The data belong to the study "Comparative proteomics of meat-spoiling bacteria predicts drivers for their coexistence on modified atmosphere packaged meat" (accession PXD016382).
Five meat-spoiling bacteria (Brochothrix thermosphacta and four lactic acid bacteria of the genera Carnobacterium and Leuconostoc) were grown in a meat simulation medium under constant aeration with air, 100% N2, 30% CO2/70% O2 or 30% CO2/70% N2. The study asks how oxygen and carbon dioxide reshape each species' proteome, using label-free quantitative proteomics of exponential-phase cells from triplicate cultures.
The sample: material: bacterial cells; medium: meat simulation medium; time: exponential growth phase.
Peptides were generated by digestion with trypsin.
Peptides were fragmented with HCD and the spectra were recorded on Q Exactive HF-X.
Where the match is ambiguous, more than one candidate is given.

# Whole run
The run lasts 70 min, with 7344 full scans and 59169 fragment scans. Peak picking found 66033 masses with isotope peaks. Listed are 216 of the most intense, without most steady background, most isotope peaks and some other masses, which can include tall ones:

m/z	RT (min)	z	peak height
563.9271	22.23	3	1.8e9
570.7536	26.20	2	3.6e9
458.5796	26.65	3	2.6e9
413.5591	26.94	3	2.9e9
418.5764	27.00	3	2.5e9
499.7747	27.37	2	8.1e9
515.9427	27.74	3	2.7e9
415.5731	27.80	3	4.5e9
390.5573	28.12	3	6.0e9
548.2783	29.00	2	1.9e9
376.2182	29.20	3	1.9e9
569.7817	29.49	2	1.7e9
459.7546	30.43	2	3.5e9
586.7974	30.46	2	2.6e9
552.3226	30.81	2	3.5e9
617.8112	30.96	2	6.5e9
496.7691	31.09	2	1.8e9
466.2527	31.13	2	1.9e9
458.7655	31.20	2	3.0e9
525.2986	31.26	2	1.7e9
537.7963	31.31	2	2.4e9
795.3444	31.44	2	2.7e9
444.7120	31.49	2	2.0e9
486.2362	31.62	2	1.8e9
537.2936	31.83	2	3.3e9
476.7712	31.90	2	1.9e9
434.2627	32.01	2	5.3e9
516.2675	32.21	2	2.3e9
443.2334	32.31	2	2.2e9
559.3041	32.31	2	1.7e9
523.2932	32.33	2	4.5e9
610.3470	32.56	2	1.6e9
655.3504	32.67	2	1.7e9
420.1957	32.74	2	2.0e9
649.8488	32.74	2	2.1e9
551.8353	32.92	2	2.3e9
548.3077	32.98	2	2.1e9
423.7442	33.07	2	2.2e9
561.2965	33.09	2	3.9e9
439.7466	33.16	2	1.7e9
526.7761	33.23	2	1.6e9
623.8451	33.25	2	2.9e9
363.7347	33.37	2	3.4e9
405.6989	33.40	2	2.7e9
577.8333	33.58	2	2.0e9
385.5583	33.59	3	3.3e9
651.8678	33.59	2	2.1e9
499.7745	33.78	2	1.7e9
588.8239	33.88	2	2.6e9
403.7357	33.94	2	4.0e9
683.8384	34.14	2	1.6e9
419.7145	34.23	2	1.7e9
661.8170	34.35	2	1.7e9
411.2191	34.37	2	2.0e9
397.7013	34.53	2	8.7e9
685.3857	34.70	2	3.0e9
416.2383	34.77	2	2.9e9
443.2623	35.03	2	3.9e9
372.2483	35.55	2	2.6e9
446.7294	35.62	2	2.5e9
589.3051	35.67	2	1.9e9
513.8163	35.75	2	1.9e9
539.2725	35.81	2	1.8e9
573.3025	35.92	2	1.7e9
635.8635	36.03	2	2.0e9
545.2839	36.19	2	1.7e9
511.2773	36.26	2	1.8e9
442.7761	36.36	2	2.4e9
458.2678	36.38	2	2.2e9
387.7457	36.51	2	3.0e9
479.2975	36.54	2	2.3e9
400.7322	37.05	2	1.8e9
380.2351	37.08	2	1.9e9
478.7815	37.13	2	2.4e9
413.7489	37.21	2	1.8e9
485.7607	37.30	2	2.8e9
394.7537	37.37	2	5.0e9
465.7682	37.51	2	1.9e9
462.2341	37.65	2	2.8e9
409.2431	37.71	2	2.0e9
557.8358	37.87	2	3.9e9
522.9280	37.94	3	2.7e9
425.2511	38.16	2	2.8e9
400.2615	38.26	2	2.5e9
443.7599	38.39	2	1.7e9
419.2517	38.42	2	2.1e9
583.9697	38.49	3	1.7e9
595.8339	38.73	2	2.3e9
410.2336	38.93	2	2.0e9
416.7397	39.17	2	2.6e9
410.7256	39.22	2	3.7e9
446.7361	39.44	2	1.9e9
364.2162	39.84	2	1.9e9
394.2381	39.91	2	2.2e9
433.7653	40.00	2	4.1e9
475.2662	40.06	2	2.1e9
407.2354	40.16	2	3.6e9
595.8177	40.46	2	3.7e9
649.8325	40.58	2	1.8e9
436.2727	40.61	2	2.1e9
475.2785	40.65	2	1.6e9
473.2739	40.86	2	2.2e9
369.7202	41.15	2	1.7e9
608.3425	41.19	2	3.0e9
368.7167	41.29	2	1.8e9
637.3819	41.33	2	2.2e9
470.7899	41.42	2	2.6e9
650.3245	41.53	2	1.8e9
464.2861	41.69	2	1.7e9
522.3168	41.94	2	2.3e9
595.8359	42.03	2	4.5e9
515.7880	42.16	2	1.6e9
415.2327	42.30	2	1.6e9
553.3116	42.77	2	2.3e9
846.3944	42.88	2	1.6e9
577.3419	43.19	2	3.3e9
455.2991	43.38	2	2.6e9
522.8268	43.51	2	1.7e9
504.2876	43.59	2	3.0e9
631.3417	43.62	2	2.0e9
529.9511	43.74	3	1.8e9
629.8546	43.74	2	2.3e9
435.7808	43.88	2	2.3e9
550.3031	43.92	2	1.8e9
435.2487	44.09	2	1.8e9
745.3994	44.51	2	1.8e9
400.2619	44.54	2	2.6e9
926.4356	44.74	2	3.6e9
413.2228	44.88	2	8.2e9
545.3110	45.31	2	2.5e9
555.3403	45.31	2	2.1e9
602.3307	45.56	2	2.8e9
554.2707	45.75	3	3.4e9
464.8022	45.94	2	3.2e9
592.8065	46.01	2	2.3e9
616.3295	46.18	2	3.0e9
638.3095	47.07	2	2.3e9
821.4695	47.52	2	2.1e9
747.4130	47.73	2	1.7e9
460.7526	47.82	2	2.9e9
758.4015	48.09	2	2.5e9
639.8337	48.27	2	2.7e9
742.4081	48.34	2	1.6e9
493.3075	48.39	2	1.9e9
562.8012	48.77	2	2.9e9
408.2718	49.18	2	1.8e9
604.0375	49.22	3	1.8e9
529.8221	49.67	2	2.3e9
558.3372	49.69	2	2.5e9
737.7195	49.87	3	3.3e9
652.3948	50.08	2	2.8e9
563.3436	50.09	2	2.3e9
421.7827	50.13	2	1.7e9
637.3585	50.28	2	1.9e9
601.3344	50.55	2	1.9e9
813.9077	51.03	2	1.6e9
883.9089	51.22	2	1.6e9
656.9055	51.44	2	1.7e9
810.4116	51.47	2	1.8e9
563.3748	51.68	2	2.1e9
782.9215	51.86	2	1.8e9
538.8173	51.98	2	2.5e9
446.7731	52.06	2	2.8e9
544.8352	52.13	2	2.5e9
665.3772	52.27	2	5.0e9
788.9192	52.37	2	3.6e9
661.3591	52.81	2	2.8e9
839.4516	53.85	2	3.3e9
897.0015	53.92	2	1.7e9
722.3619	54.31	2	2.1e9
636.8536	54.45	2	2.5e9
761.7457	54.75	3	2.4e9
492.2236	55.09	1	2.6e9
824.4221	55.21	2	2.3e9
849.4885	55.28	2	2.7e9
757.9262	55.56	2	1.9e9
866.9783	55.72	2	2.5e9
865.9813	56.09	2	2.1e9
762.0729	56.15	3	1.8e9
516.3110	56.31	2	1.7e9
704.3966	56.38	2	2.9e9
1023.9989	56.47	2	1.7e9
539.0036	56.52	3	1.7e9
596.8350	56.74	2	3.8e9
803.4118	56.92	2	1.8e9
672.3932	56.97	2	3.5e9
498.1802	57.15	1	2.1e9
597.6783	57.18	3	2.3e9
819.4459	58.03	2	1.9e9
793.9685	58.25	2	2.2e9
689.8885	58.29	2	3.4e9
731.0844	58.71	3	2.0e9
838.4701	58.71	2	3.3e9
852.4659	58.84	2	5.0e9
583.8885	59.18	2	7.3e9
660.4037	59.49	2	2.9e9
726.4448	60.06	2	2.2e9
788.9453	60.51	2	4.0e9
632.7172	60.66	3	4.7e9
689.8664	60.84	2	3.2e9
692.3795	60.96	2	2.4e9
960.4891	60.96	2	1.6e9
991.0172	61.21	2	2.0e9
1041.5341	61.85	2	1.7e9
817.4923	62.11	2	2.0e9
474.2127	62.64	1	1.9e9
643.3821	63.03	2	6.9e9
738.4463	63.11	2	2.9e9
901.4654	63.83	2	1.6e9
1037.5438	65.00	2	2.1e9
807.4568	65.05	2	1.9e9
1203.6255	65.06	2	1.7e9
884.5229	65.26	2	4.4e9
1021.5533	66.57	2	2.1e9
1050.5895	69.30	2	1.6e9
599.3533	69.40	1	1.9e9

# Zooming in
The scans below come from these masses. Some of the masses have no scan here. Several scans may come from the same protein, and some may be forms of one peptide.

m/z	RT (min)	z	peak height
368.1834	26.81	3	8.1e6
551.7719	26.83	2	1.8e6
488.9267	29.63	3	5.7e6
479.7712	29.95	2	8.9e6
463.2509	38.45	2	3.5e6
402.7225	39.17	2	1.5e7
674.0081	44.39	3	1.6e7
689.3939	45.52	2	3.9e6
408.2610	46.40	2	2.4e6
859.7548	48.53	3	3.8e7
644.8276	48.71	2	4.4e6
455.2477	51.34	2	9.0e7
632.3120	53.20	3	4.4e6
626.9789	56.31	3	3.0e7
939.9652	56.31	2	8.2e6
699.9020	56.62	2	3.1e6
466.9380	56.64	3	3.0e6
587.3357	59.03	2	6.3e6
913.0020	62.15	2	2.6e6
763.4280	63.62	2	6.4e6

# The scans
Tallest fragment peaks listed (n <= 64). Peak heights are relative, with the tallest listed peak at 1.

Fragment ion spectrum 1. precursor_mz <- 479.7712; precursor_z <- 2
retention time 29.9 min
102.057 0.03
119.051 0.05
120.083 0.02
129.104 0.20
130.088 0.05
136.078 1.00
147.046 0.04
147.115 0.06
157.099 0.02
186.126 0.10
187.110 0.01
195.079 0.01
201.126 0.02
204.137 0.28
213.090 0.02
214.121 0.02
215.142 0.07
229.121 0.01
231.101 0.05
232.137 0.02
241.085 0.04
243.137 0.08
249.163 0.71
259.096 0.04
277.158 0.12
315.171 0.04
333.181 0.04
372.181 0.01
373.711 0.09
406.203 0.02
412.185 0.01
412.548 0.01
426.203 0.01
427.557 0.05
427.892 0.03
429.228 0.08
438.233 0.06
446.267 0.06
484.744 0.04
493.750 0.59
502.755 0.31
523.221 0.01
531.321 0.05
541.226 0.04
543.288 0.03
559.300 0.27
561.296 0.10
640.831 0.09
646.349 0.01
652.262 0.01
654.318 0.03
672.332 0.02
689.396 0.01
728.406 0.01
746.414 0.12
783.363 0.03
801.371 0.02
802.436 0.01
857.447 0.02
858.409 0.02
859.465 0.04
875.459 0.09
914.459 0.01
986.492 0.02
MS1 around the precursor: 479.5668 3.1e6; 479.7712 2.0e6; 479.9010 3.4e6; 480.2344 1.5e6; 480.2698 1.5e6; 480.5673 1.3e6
Putative peptide: VGGVDPSVTK - 0.90
Peak labels:
129.104: a(2)+
186.126: a(3)+
147.115: y(1)+
130.088: y(1)-NH3+
531.321: y(5)+
859.465: y(9)+
157.099: b(2)+
214.121: b(3)+
646.349: y(6)+
802.436: y(8)+

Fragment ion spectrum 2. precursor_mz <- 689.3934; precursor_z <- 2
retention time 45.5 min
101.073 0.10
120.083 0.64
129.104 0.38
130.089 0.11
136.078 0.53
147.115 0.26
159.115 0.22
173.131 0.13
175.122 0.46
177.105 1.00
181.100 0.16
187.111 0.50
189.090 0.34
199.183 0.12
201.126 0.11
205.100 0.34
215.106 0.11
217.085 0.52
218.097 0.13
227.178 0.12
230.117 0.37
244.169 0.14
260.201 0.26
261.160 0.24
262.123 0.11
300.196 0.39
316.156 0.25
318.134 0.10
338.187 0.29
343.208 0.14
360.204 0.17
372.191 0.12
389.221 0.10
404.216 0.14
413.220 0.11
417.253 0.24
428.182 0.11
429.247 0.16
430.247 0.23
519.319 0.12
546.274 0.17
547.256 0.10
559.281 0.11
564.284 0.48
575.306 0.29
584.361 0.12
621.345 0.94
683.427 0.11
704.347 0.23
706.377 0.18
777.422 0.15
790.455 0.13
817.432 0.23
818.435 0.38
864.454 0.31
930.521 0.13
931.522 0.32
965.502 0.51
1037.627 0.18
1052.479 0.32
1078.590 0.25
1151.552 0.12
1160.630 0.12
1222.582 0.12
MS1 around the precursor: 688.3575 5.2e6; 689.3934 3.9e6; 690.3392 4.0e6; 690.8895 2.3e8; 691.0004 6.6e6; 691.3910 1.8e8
Putative peptide: SVILTSATLTTDR - 0.99
Peak labels:
965.502: y(9)+
187.111: b(2)+
175.122: y(1)+
300.196: b(3)+
864.454: y(8)+
1078.590: y(10)+
159.115: a(2)+
706.377: y(6)+
777.422: y(7)+
Probable second peptide in the scan: SETQLLEWQNK (2+, m/z 688.36): y(1)+ 147.115, b(2)+ 217.085, y(2)+ 261.160, b(3)+ 318.134, y(3)+ 389.221, b(5)+ 559.281, y(4)+ 575.306, y(5)+ 704.347, y(6)+ 817.432, y(7)+ 930.521

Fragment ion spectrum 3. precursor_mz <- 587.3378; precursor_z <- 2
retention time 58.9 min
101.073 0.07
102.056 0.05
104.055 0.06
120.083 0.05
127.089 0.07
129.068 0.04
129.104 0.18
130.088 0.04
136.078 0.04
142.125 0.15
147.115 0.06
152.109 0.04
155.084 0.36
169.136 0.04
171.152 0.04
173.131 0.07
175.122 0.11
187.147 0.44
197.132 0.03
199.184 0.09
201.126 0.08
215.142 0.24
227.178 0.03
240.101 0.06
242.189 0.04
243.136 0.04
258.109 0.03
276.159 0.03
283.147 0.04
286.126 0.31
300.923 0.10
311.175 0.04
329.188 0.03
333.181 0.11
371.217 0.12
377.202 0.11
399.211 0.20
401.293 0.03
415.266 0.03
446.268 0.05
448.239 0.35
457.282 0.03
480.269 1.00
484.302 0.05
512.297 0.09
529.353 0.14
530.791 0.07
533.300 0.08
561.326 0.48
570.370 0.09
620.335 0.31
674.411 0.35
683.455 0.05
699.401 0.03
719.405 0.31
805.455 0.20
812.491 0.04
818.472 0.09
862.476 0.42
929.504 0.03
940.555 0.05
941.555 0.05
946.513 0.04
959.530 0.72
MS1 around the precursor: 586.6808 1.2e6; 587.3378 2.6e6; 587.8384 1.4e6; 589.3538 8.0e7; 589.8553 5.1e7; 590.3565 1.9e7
Putative peptide: ITPGMLLAAMR - 0.99
Peak labels:
480.269: y(9)++
959.530: y(9)+
561.326: y(5)+
187.147: a(2)+
862.476: y(8)+
155.084: int(PG)
674.411: y(6)+
448.239: y(4)+
286.126: int(PGM)
215.142: b(2)+
399.211: int(PGML)
805.455: y(7)+
377.202: y(3)+
175.122: y(1)+
199.184: int(LL-CO)
512.297: int(PGMLL)
530.791: y(10)++
127.089: int(PG-CO)
104.055: immonium M
227.178: int(LL)
197.132: b(2)-H2O+

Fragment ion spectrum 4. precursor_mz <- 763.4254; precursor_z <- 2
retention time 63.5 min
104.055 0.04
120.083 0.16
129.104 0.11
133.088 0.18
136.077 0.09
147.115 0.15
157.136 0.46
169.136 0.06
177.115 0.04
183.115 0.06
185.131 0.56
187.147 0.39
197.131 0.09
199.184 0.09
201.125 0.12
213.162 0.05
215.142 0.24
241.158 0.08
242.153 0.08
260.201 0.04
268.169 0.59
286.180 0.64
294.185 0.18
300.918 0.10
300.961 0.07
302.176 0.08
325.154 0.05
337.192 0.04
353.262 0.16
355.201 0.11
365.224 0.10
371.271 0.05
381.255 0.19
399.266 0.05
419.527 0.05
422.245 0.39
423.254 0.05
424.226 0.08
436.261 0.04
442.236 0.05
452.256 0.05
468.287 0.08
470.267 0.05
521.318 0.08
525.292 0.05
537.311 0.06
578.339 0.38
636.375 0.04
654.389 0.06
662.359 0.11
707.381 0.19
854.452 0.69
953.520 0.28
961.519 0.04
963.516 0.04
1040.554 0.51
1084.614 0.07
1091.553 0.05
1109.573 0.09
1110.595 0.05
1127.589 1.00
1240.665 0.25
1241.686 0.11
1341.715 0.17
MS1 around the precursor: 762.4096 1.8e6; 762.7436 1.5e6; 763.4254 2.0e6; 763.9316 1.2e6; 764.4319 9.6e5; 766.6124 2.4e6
Putative peptide: ALTLSSVFEGVGAFK - 0.99
Peak labels:
1127.589: y(11)+
854.452: y(8)+
286.180: b(3)+
268.169: b(3)-H2O+
185.131: b(2)+
1040.554: y(10)+
157.136: a(2)+
187.147: int(LT-CO)
422.245: y(4)+
578.339: y(6)+
953.520: y(9)+
1240.665: y(12)+
215.142: int(LT)
707.381: y(7)+
381.255: b(4)-H2O+
294.185: y(2)+
1341.715: y(13)+
120.083: immonium F
147.115: y(1)+
201.125: int(LS)
662.359: y(13)-H2O++
129.104: y(1)-H2O+
365.224: y(3)+
1109.573: y(11)-H2O+
197.131: int(LT-H2O)
468.287: b(5)-H2O+
302.176: int(TLS)
521.318: y(5)+
654.389: b(7)-H2O+
183.115: int(LS-H2O)
399.266: b(4)+
371.271: a(4)+

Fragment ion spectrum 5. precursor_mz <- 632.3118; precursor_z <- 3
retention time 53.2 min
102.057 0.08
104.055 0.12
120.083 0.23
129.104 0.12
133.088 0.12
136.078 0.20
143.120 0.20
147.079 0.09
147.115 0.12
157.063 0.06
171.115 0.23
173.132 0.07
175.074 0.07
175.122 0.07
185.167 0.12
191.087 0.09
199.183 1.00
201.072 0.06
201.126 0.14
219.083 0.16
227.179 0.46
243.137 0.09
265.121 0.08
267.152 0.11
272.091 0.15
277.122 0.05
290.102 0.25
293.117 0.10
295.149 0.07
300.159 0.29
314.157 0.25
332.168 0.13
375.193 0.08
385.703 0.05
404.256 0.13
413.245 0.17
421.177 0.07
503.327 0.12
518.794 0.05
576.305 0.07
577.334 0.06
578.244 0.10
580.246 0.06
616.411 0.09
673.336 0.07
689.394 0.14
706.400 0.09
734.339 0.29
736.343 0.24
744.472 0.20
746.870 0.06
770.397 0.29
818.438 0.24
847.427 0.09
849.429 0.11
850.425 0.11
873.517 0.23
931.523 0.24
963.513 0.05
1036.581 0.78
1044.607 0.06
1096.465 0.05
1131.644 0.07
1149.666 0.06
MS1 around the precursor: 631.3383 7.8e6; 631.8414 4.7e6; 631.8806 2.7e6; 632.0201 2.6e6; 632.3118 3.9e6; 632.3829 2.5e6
Putative peptide: SSDIFFEEGIPHIEM(+15.99)K - 0.90
Peak labels:
770.397: y(6)+
290.102: b(3)+
120.083: immonium F
272.091: b(3)-H2O+
147.115: y(1)+
129.104: y(1)-H2O+
104.055: immonium M
706.400: y(6)-CH4SO+
147.079: a(2)+
102.057: immonium E
673.336: y(5)+
175.074: b(2)+
157.063: b(2)-H2O+
746.870: y(12)++
385.703: y(6)++
Probable second peptide in the scan: MSILELNDVTK (2+, m/z 631.85): b(2)+ 219.083, b(3)+ 332.168, y(5)+ 576.305, y(6)+ 689.394, y(7)+ 818.438, y(8)+ 931.523, y(9)+ 1044.607, y(10)+ 1131.644

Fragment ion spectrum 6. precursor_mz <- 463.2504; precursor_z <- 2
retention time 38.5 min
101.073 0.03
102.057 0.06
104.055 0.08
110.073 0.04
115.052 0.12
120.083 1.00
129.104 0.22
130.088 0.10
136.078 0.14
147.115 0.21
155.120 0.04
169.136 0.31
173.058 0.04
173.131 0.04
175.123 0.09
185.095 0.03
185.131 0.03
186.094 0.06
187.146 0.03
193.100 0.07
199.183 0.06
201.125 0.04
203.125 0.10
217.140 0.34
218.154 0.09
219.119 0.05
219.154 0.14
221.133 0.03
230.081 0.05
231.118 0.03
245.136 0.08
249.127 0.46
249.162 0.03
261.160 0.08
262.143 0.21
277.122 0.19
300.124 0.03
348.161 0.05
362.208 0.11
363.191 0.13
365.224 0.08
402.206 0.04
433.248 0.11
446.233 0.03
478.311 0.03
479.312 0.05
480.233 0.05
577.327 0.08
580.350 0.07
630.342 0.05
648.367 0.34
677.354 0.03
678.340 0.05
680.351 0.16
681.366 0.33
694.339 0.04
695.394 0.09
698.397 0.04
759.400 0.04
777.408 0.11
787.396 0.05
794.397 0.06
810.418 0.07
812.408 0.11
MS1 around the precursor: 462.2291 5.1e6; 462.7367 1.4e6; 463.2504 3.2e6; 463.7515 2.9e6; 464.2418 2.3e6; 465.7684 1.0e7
Putative peptide: IMTFATGGK - 0.99
Peak labels:
120.083: immonium F
217.140: a(2)+
681.366: y(7)+
129.104: y(1)-H2O+
147.115: y(1)+
362.208: y(4)+
433.248: y(5)+
812.408: y(8)+
130.088: y(1)-NH3+
261.160: y(3)+
104.055: immonium M
245.136: b(2)+
794.397: y(8)-H2O+

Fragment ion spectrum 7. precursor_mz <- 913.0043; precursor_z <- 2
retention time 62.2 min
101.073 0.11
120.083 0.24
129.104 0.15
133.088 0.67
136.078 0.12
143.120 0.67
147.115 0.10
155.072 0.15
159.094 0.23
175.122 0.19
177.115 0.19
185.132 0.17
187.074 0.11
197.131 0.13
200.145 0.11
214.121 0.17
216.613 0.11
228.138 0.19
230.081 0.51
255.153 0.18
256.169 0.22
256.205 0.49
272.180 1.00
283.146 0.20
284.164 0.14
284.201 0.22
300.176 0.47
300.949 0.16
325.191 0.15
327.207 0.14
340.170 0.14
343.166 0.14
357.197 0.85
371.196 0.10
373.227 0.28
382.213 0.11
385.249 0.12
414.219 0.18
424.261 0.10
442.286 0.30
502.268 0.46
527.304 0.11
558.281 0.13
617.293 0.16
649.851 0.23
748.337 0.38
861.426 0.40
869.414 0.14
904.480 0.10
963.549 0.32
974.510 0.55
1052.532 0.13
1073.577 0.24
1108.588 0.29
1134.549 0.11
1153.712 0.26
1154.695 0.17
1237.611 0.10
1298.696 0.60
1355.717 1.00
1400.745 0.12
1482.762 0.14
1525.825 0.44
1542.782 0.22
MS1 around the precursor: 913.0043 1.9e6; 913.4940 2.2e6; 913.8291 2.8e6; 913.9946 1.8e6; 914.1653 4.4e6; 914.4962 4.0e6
Putative peptide: WIGIGPQVLIMDEPTR - 0.99
Peak labels:
272.180: a(2)+
1355.717: y(12)+
357.197: b(3)+
1298.696: y(11)+
974.510: y(8)+
300.176: b(2)+
502.268: y(4)+
1525.825: y(14)+
861.426: y(7)+
748.337: y(6)+
373.227: y(3)+
1073.577: y(9)+
649.851: y(11)++
159.094: immonium W
284.201: int(IGI)
283.146: int(GPQ)
228.138: int(QV)
175.122: y(1)+
617.293: y(5)+
325.191: int(PQV)
527.304: b(5)+
382.213: int(GPQV)
101.073: immonium Q
904.480: p-NH3++

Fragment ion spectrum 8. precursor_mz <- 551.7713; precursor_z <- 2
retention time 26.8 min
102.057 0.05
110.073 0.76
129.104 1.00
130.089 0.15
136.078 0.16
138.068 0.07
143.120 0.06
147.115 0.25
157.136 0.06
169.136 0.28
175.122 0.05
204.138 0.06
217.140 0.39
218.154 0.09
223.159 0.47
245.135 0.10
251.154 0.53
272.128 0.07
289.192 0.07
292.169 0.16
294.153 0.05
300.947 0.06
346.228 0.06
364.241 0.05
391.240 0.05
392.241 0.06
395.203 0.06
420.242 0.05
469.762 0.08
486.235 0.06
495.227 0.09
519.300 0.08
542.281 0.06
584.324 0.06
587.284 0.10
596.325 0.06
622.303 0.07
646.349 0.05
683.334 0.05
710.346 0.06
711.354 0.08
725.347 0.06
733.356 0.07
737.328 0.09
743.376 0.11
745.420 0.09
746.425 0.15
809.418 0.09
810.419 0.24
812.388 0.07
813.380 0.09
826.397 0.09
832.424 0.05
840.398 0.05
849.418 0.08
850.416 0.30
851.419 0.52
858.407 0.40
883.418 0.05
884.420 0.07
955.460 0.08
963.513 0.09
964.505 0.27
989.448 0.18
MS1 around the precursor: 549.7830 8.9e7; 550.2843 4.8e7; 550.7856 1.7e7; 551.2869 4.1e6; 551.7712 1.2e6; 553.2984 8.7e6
Putative peptide: IMDGVTHSDK - 0.99
Peak labels:
129.104: y(1)-H2O+
110.073: immonium H
858.407: y(8)+
217.140: a(2)+
147.115: y(1)+
989.448: y(9)+
130.089: y(1)-NH3+
743.376: y(7)+
245.135: b(2)+
587.284: y(5)+
495.227: y(9)++
272.128: int(DGV)
486.235: y(4)+
840.398: y(8)-H2O+

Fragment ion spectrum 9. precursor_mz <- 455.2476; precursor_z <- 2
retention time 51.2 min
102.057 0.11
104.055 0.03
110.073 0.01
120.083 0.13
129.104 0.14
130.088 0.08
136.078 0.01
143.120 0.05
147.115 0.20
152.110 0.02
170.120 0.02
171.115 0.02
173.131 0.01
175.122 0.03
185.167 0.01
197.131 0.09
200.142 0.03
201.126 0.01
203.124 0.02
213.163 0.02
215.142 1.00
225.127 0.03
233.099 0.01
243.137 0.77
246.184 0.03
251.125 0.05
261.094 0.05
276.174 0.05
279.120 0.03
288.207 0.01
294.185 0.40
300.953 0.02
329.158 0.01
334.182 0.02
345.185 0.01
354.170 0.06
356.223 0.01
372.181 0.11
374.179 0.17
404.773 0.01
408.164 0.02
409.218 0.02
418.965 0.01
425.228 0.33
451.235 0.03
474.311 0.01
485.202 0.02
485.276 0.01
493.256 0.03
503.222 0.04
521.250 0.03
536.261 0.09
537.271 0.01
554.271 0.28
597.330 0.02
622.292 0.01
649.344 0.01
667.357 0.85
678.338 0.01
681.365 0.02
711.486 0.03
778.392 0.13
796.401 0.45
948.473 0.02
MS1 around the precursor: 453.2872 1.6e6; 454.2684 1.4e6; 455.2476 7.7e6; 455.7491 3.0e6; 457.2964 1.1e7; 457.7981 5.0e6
Putative peptide: LEIEMFK - 0.99
Peak labels:
215.142: a(2)+
667.357: y(5)+
243.137: b(2)+
796.401: y(6)+
294.185: y(2)+
425.228: y(3)+
554.271: y(4)+
147.115: y(1)+
374.179: int(IEM)
129.104: y(1)-H2O+
778.392: y(6)-H2O+
120.083: immonium F
372.181: int(EIE)
102.057: immonium E
536.261: y(4)-H2O+
130.088: y(1)-NH3+
354.170: int(EIE-H2O)
261.094: int(EM)
276.174: y(2)-H2O+
251.125: int(MF-CO)
503.222: int(EIEM)
104.055: immonium M
521.250: int(IEMF)
279.120: int(MF)
225.127: b(2)-H2O+
408.164: int(EMF)
334.182: y(5)++
356.223: b(3)+
233.099: int(EM-CO)
649.344: y(5)-H2O+

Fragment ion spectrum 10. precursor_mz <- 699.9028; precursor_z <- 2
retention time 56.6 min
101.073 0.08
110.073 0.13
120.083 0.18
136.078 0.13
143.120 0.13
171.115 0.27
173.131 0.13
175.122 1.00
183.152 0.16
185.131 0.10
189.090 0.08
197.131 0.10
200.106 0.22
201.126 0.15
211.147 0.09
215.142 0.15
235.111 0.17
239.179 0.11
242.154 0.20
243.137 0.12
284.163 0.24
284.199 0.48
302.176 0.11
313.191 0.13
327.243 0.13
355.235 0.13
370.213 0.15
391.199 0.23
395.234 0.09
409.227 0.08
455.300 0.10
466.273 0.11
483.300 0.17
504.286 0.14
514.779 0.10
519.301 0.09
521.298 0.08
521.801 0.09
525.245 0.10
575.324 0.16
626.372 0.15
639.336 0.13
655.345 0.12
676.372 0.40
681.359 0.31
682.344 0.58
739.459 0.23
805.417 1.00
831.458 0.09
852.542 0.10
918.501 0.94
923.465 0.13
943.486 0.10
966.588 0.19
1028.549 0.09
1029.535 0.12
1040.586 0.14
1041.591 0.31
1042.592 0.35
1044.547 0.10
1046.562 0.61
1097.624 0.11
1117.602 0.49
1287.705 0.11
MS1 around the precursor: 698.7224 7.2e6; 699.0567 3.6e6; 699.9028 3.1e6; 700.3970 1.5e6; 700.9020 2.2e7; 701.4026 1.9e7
Putative peptide: STLMNILTGLHAK - 0.90
Peak labels:
284.163: b(3)-H2O+
739.459: y(7)+
966.588: y(9)+
626.372: y(6)+
201.126: y(2)-NH3+
110.073: immonium H
1097.624: y(10)+
302.176: b(3)+
852.542: y(8)+
189.090: b(2)+
Probable second peptide in the scan: IGLAQIETAISER (2+, m/z 700.90): b(2)+ 171.115, y(1)+ 175.122, b(3)+ 284.199, y(3)+ 391.199, b(5)+ 483.300, y(4)+ 504.286, y(5)+ 575.324, y(6)+ 676.372, y(7)+ 805.417, y(8)+ 918.501, y(9)+ 1046.562, y(10)+ 1117.602, y(12)+ 1287.705

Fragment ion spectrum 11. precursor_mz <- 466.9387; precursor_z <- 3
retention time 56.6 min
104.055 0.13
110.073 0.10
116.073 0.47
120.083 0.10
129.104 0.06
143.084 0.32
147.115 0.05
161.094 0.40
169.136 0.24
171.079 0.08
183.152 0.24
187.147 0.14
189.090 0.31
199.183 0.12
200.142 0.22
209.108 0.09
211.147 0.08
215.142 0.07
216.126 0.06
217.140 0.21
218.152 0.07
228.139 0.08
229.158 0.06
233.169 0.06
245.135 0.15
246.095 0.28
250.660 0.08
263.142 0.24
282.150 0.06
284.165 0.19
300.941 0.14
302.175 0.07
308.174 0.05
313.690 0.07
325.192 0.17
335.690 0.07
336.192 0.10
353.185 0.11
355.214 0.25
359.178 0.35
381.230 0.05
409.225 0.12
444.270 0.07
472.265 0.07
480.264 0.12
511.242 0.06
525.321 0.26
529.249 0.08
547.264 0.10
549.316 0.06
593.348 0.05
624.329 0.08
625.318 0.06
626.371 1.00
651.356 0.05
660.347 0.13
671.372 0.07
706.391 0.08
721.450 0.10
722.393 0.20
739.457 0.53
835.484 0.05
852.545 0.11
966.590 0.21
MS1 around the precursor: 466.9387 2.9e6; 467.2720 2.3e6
The same neutral mass as scan 10, at another charge and at about the same time. Recurring here: that scan's b(2)+, b(3)+, y(6)+, y(7)+, y(8)+ and y(9)+.
Putative peptide: STLMNILTGLHAK - 0.99
Peak labels:
626.371: y(6)+
739.457: y(7)+
161.094: a(2)+
359.178: int(LMN)
189.090: b(2)+
246.095: int(MN)
525.321: y(5)+
355.214: y(3)+
200.142: y(2)-H2O+
966.590: y(9)+
217.140: int(LM-CO)
284.165: b(3)-H2O+
245.135: int(LM)
187.147: int(TL-CO)
104.055: immonium M
660.347: b(6)+
409.225: int(TGLH)
852.545: y(8)+
110.073: immonium H
721.450: y(7)-H2O+
547.264: b(5)+
209.108: int(HA)
529.249: b(5)-H2O+
228.139: int(NI)
171.079: b(2)-H2O+
472.265: int(LMNI)
215.142: int(TL)
302.175: b(3)+
313.690: y(6)++
218.152: y(2)+
129.104: y(1)-H2O+
549.316: y(10)++
147.115: y(1)+
308.174: int(GLH)

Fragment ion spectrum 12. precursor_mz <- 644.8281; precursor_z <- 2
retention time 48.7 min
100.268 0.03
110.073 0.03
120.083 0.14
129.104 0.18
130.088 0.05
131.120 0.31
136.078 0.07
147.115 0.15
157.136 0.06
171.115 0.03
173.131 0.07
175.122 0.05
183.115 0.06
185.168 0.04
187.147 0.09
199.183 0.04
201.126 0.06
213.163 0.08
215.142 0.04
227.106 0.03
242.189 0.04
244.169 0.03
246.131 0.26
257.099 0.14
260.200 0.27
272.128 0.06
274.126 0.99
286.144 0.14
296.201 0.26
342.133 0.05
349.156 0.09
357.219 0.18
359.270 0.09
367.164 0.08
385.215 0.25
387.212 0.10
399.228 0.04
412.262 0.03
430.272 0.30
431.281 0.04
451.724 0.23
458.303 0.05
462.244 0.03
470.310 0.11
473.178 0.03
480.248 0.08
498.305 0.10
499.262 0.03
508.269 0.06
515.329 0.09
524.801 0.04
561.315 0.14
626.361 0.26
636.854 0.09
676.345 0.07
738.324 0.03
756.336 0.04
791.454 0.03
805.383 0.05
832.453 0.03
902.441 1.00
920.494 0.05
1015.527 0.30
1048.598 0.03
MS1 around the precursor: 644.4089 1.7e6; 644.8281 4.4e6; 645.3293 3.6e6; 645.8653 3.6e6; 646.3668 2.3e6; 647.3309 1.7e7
Putative peptide: LC(+57.02)LPEDMPSVK - 0.99
Peak labels:
902.441: y(8)+
274.126: b(2)+
1015.527: y(9)+
430.272: y(4)+
246.131: a(2)+
451.724: y(8)++
129.104: y(1)-H2O+
147.115: y(1)+
561.315: y(5)+
387.212: b(3)+
676.345: y(6)+
508.269: y(9)++
805.383: y(7)+
342.133: int(PED)
130.088: y(1)-NH3+
473.178: int(PEDM)
499.262: y(9)-H2O++
412.262: y(4)-H2O+
227.106: int(PE)

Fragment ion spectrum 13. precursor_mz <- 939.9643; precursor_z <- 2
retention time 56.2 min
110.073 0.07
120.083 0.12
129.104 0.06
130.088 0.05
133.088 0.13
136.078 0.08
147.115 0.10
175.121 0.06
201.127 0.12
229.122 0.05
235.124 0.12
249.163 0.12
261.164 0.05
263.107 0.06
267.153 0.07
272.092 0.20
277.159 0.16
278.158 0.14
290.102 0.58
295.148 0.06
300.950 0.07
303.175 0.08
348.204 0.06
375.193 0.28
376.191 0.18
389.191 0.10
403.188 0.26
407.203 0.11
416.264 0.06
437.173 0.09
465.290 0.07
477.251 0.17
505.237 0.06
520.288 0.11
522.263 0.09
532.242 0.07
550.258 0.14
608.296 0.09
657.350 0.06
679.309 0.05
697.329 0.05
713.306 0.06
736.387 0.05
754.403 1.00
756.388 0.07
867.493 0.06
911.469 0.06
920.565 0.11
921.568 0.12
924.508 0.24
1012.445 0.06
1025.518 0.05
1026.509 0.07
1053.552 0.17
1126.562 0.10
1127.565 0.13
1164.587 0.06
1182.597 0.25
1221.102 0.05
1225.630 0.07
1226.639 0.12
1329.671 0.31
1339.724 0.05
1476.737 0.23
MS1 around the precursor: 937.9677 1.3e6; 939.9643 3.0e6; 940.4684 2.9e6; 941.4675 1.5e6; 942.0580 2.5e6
Relative to scan 5, the neutral mass is about 16.00 Da lighter. Shared peaks include scan 5's b(3)+ and y(1)+. Shifted by that mass: that scan's y(5)+ to 657.350, y(6)+ to 754.403.
Putative peptide: SSDIFFEEGIPHIEMK - 0.99
Peak labels:
754.403: y(6)+
290.102: b(3)+
1329.671: y(11)+
375.193: a(4)+
403.188: b(4)+
1182.597: y(10)+
924.508: y(8)+
1476.737: y(12)+
272.092: b(3)-H2O+
376.191: int(DIF)
1053.552: y(9)+
477.251: int(PHIE)
278.158: y(2)+
550.258: b(5)+
120.083: immonium F
235.124: int(PH)
201.127: int(DI-CO)
407.203: y(3)+
520.288: y(4)+
147.115: y(1)+
389.191: y(3)-H2O+
608.296: int(PHIEM)
522.263: a(5)+
532.242: b(5)-H2O+
110.073: immonium H
267.153: int(FF-CO)
295.148: int(FF)
867.493: y(7)+
1164.587: y(10)-H2O+
657.350: y(5)+
129.104: y(1)-H2O+
1012.445: b(9)+
697.329: b(6)+
736.387: y(6)-H2O+
130.088: y(1)-NH3+
261.164: int(IF)
229.122: int(DI)

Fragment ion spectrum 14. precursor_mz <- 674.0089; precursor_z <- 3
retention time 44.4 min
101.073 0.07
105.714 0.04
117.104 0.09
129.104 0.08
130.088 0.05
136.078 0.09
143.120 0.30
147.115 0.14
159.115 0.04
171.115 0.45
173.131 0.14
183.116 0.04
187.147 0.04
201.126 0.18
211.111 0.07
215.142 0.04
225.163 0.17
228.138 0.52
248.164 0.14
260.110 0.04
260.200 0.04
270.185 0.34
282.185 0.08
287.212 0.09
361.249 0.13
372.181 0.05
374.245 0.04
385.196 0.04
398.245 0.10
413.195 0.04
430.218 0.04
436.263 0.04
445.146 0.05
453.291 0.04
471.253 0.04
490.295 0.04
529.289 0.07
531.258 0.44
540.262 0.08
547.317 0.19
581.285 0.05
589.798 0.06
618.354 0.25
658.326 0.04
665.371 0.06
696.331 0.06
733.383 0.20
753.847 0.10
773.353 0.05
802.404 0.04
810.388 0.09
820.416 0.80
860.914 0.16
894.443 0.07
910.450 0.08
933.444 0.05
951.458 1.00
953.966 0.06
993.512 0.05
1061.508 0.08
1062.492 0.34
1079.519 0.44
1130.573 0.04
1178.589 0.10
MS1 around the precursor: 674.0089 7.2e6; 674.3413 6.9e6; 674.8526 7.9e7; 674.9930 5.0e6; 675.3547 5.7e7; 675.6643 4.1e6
Putative peptide: LSVTLDTC(+57.02)HVNDAGYNIK - 0.99
Peak labels:
201.126: b(2)+
860.914: y(15)++
147.115: y(1)+
173.131: a(2)+
753.847: y(13)++
810.388: y(14)++
136.078: immonium Y
129.104: y(1)-H2O+
282.185: b(3)-H2O+
910.450: y(16)++
894.443: y(8)+
953.966: y(17)++
696.331: y(12)++
665.371: y(6)+
130.088: y(1)-NH3+
993.512: y(9)+
183.116: b(2)-H2O+
1130.573: y(10)+
374.245: y(3)+
260.200: y(2)+

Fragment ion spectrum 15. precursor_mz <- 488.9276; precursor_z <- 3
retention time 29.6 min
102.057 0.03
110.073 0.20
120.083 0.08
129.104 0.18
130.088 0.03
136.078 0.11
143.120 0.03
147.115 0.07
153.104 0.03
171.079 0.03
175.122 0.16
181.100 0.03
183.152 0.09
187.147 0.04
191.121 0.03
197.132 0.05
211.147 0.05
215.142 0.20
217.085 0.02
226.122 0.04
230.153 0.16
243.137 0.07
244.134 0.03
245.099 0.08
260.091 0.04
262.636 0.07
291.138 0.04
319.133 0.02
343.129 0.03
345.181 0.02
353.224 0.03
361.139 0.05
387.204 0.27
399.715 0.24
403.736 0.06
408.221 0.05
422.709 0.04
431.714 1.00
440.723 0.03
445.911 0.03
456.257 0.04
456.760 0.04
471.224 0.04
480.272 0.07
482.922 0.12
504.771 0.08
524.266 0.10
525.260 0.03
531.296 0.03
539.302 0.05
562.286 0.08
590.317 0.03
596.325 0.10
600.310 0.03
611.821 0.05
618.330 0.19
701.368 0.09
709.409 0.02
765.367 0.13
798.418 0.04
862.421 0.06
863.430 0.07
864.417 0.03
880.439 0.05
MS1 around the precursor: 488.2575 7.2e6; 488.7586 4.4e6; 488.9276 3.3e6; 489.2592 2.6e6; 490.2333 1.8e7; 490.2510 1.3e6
Putative peptide: ELVDKGDAIHPDR - 0.99
Peak labels:
431.714: y(8)-H2O++
387.204: y(3)+
215.142: a(2)+
110.073: immonium H
175.122: y(1)+
482.922: p-H2O+++
524.266: y(4)+
562.286: y(10)++
504.771: y(9)++
262.636: y(4)++
243.137: b(2)+
863.430: y(8)-H2O+ iso1
862.421: y(8)-H2O+
880.439: y(8)+
611.821: y(11)++
440.723: y(8)++
102.057: a(1)+
244.134: int(DK)
445.911: y(12)+++

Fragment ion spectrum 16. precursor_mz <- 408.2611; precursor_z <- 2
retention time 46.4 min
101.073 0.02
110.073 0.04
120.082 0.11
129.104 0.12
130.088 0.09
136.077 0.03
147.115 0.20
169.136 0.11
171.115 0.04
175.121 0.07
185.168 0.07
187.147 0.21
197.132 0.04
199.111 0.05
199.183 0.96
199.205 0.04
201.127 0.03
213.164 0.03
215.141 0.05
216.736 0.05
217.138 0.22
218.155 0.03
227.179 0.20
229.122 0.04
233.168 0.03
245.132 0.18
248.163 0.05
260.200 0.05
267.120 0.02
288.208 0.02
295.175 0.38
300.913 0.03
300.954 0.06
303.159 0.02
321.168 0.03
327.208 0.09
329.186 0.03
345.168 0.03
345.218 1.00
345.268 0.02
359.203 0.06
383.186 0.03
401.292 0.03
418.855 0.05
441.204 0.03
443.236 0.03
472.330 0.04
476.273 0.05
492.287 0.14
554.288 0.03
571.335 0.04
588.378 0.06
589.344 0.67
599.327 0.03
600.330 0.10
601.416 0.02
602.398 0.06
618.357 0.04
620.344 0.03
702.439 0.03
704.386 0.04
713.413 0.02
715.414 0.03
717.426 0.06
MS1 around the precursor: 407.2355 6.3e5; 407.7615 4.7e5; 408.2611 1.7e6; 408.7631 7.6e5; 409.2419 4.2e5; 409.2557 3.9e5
Putative peptide: LLPFPTK - 0.85
Peak labels:
345.218: y(3)+
199.183: a(2)+
589.344: y(5)+
295.175: y(5)++
217.138: int(PF-CO)
147.115: y(1)+
227.179: b(2)+
245.132: int(PF)
492.287: y(4)+
129.104: y(1)-H2O+
120.082: immonium F
327.208: y(3)-H2O+
130.088: y(1)-NH3+
199.111: int(PT)
248.163: y(2)+
171.115: int(PT-CO)
571.335: y(5)-H2O+
443.236: int(PFPT)

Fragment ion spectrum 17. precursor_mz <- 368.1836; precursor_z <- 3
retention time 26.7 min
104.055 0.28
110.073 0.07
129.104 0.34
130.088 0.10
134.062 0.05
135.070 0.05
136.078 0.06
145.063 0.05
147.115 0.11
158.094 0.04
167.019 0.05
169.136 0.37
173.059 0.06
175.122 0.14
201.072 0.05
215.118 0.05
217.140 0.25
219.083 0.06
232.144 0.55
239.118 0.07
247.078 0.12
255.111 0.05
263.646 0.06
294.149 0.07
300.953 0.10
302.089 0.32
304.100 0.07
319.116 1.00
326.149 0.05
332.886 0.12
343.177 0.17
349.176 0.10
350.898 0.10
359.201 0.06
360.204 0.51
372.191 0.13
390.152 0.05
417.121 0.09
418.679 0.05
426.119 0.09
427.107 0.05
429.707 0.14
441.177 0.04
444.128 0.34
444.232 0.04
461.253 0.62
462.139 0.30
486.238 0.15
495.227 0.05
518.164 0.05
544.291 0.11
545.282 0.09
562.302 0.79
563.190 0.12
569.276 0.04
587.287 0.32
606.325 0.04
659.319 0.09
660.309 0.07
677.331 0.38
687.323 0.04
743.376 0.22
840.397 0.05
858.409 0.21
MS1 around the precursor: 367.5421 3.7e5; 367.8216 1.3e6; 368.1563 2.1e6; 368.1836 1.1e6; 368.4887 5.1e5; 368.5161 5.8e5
Same neutral mass as scan 8, in a different charge state and at about the same time. Shared peaks include that scan's y(1)+, y(4)+, y(5)+, y(7)+, y(8)+ and y(9)++.
Putative peptide: IMDGVTHSDK - 0.99
Peak labels:
129.104: y(1)-H2O+
587.287: y(5)+
104.055: immonium M
217.140: a(2)+
743.376: y(7)+
858.409: y(8)+
486.238: y(4)+
429.707: y(8)++
372.191: y(7)++
147.115: y(1)+
130.088: y(1)-NH3+
349.176: y(3)+
110.073: immonium H
294.149: y(5)++
304.100: int(MDG)
840.397: y(8)-H2O+
326.149: int(THS)
495.227: y(9)++
441.177: int(THSD)
569.276: y(5)-H2O+

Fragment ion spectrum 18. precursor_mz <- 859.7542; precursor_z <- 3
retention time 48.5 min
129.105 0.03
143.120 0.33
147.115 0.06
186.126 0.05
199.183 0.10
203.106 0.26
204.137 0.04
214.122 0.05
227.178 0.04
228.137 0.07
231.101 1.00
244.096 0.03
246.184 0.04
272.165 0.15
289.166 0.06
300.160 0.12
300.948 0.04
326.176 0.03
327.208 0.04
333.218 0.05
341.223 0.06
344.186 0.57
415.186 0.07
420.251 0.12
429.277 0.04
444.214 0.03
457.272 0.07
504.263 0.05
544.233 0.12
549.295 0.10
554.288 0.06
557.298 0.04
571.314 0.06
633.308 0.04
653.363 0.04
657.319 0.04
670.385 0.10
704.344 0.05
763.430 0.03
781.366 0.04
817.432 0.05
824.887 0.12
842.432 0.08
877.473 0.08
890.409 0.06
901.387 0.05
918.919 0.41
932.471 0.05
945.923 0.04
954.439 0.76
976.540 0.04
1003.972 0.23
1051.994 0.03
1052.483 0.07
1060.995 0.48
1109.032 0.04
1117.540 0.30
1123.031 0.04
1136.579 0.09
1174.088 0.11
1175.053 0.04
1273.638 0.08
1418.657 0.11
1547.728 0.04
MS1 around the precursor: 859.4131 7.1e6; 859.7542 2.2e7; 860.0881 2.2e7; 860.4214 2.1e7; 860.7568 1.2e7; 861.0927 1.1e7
Putative peptide: TEIINVAGMSC(+57.02)QHC(+57.02)VNTIESSVK - 0.99
Peak labels:
231.101: b(2)+
954.439: y(17)++
344.186: b(3)+
1060.995: y(19)++
918.919: y(16)++
1117.540: y(20)++
203.106: a(2)+
1003.972: y(18)++
420.251: y(4)+
824.887: y(14)++
1174.088: y(21)++
670.385: b(6)+
199.183: int(II-CO)
549.295: y(5)+
1136.579: y(10)+
1273.638: y(11)+
877.473: y(8)+
228.137: int(IN)
1052.483: y(19)-NH3++
457.272: b(4)+
554.288: b(5)-NH3+
890.409: y(15)++
571.314: b(5)+
341.223: int(IIN)
147.115: y(1)+
186.126: int(NV-CO)
214.122: int(NV)
333.218: y(3)+
781.366: y(13)++
653.363: b(6)-NH3+
246.184: y(2)+
227.178: int(II)
976.540: y(9)+
429.277: a(4)+
1109.032: y(20)-NH3++
945.923: y(17)-NH3++
327.208: int(INV)
1123.031: b(20)++
763.430: y(7)+
1051.994: y(19)-H2O++
129.105: y(1)-H2O+
326.176: b(3)-H2O+

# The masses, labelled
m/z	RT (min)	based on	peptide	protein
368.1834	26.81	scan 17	IMDGVTHSDK	nfo
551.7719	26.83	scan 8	IMDGVTHSDK	nfo
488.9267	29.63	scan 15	ELVDKGDAIHPDR	ilvD
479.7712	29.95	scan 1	VGGVDPSVTK	ilvD
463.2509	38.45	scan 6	IMTFATGGK	Sugar ABC transporter ATP-binding protein (A0A1D2LGT5)
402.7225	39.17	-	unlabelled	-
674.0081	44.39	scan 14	LSVTLDTC(+57.02)HVNDAGYNIK	nfo
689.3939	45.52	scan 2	SVILTSATLTTDR	dinG
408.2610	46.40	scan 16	LLPFPTK	dinG
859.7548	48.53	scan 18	TEIINVAGMSC(+57.02)QHC(+57.02)VNTIESSVK	copZ
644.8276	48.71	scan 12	LC(+57.02)LPEDMPSVK	dinG
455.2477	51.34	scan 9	LEIEMFK	nfo
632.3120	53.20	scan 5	SSDIFFEEGIPHIEM(+15.99)K	yyaT
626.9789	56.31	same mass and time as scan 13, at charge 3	SSDIFFEEGIPHIEMK	yyaT
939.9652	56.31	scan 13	SSDIFFEEGIPHIEMK	yyaT
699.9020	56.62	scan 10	STLMNILTGLHAK	Sugar ABC transporter ATP-binding protein (A0A1D2LGT5)
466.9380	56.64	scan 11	STLMNILTGLHAK	Sugar ABC transporter ATP-binding protein (A0A1D2LGT5)
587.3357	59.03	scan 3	ITPGMLLAAMR	ilvD
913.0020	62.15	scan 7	WIGIGPQVLIMDEPTR	Sugar ABC transporter ATP-binding protein (A0A1D2LGT5)
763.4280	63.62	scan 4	ALTLSSVFEGVGAFK	ilvD

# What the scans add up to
- Scans 1, 3, 4 and 15: 4 peptides of Dihydroxy-acid dehydratase (ilvD, A0A1D2L842). These scans cover residues 124-134, 157-171, 329-341 and 393-402 of its 562 residues.
- Scans 2, 12 and 16: 3 peptides of 3'-5' exonuclease DinG (dinG, A0A1D2LZY0). These scans cover residues 335-341, 668-680 and 713-723 of its 930 residues.
- Scans 6, 7, 10 and 11: 3 peptides of Sugar ABC transporter ATP-binding protein (CNY62_01870, A0A1D2LGT5). These scans cover residues 42-54, 406-421 and 484-492 of its 492 residues.
- Scans 8, 9, 14 and 17: 3 peptides of Probable endonuclease 4 (nfo, A0A1D2KD27). These scans cover residues 164-191 and 276-282 of its 297 residues.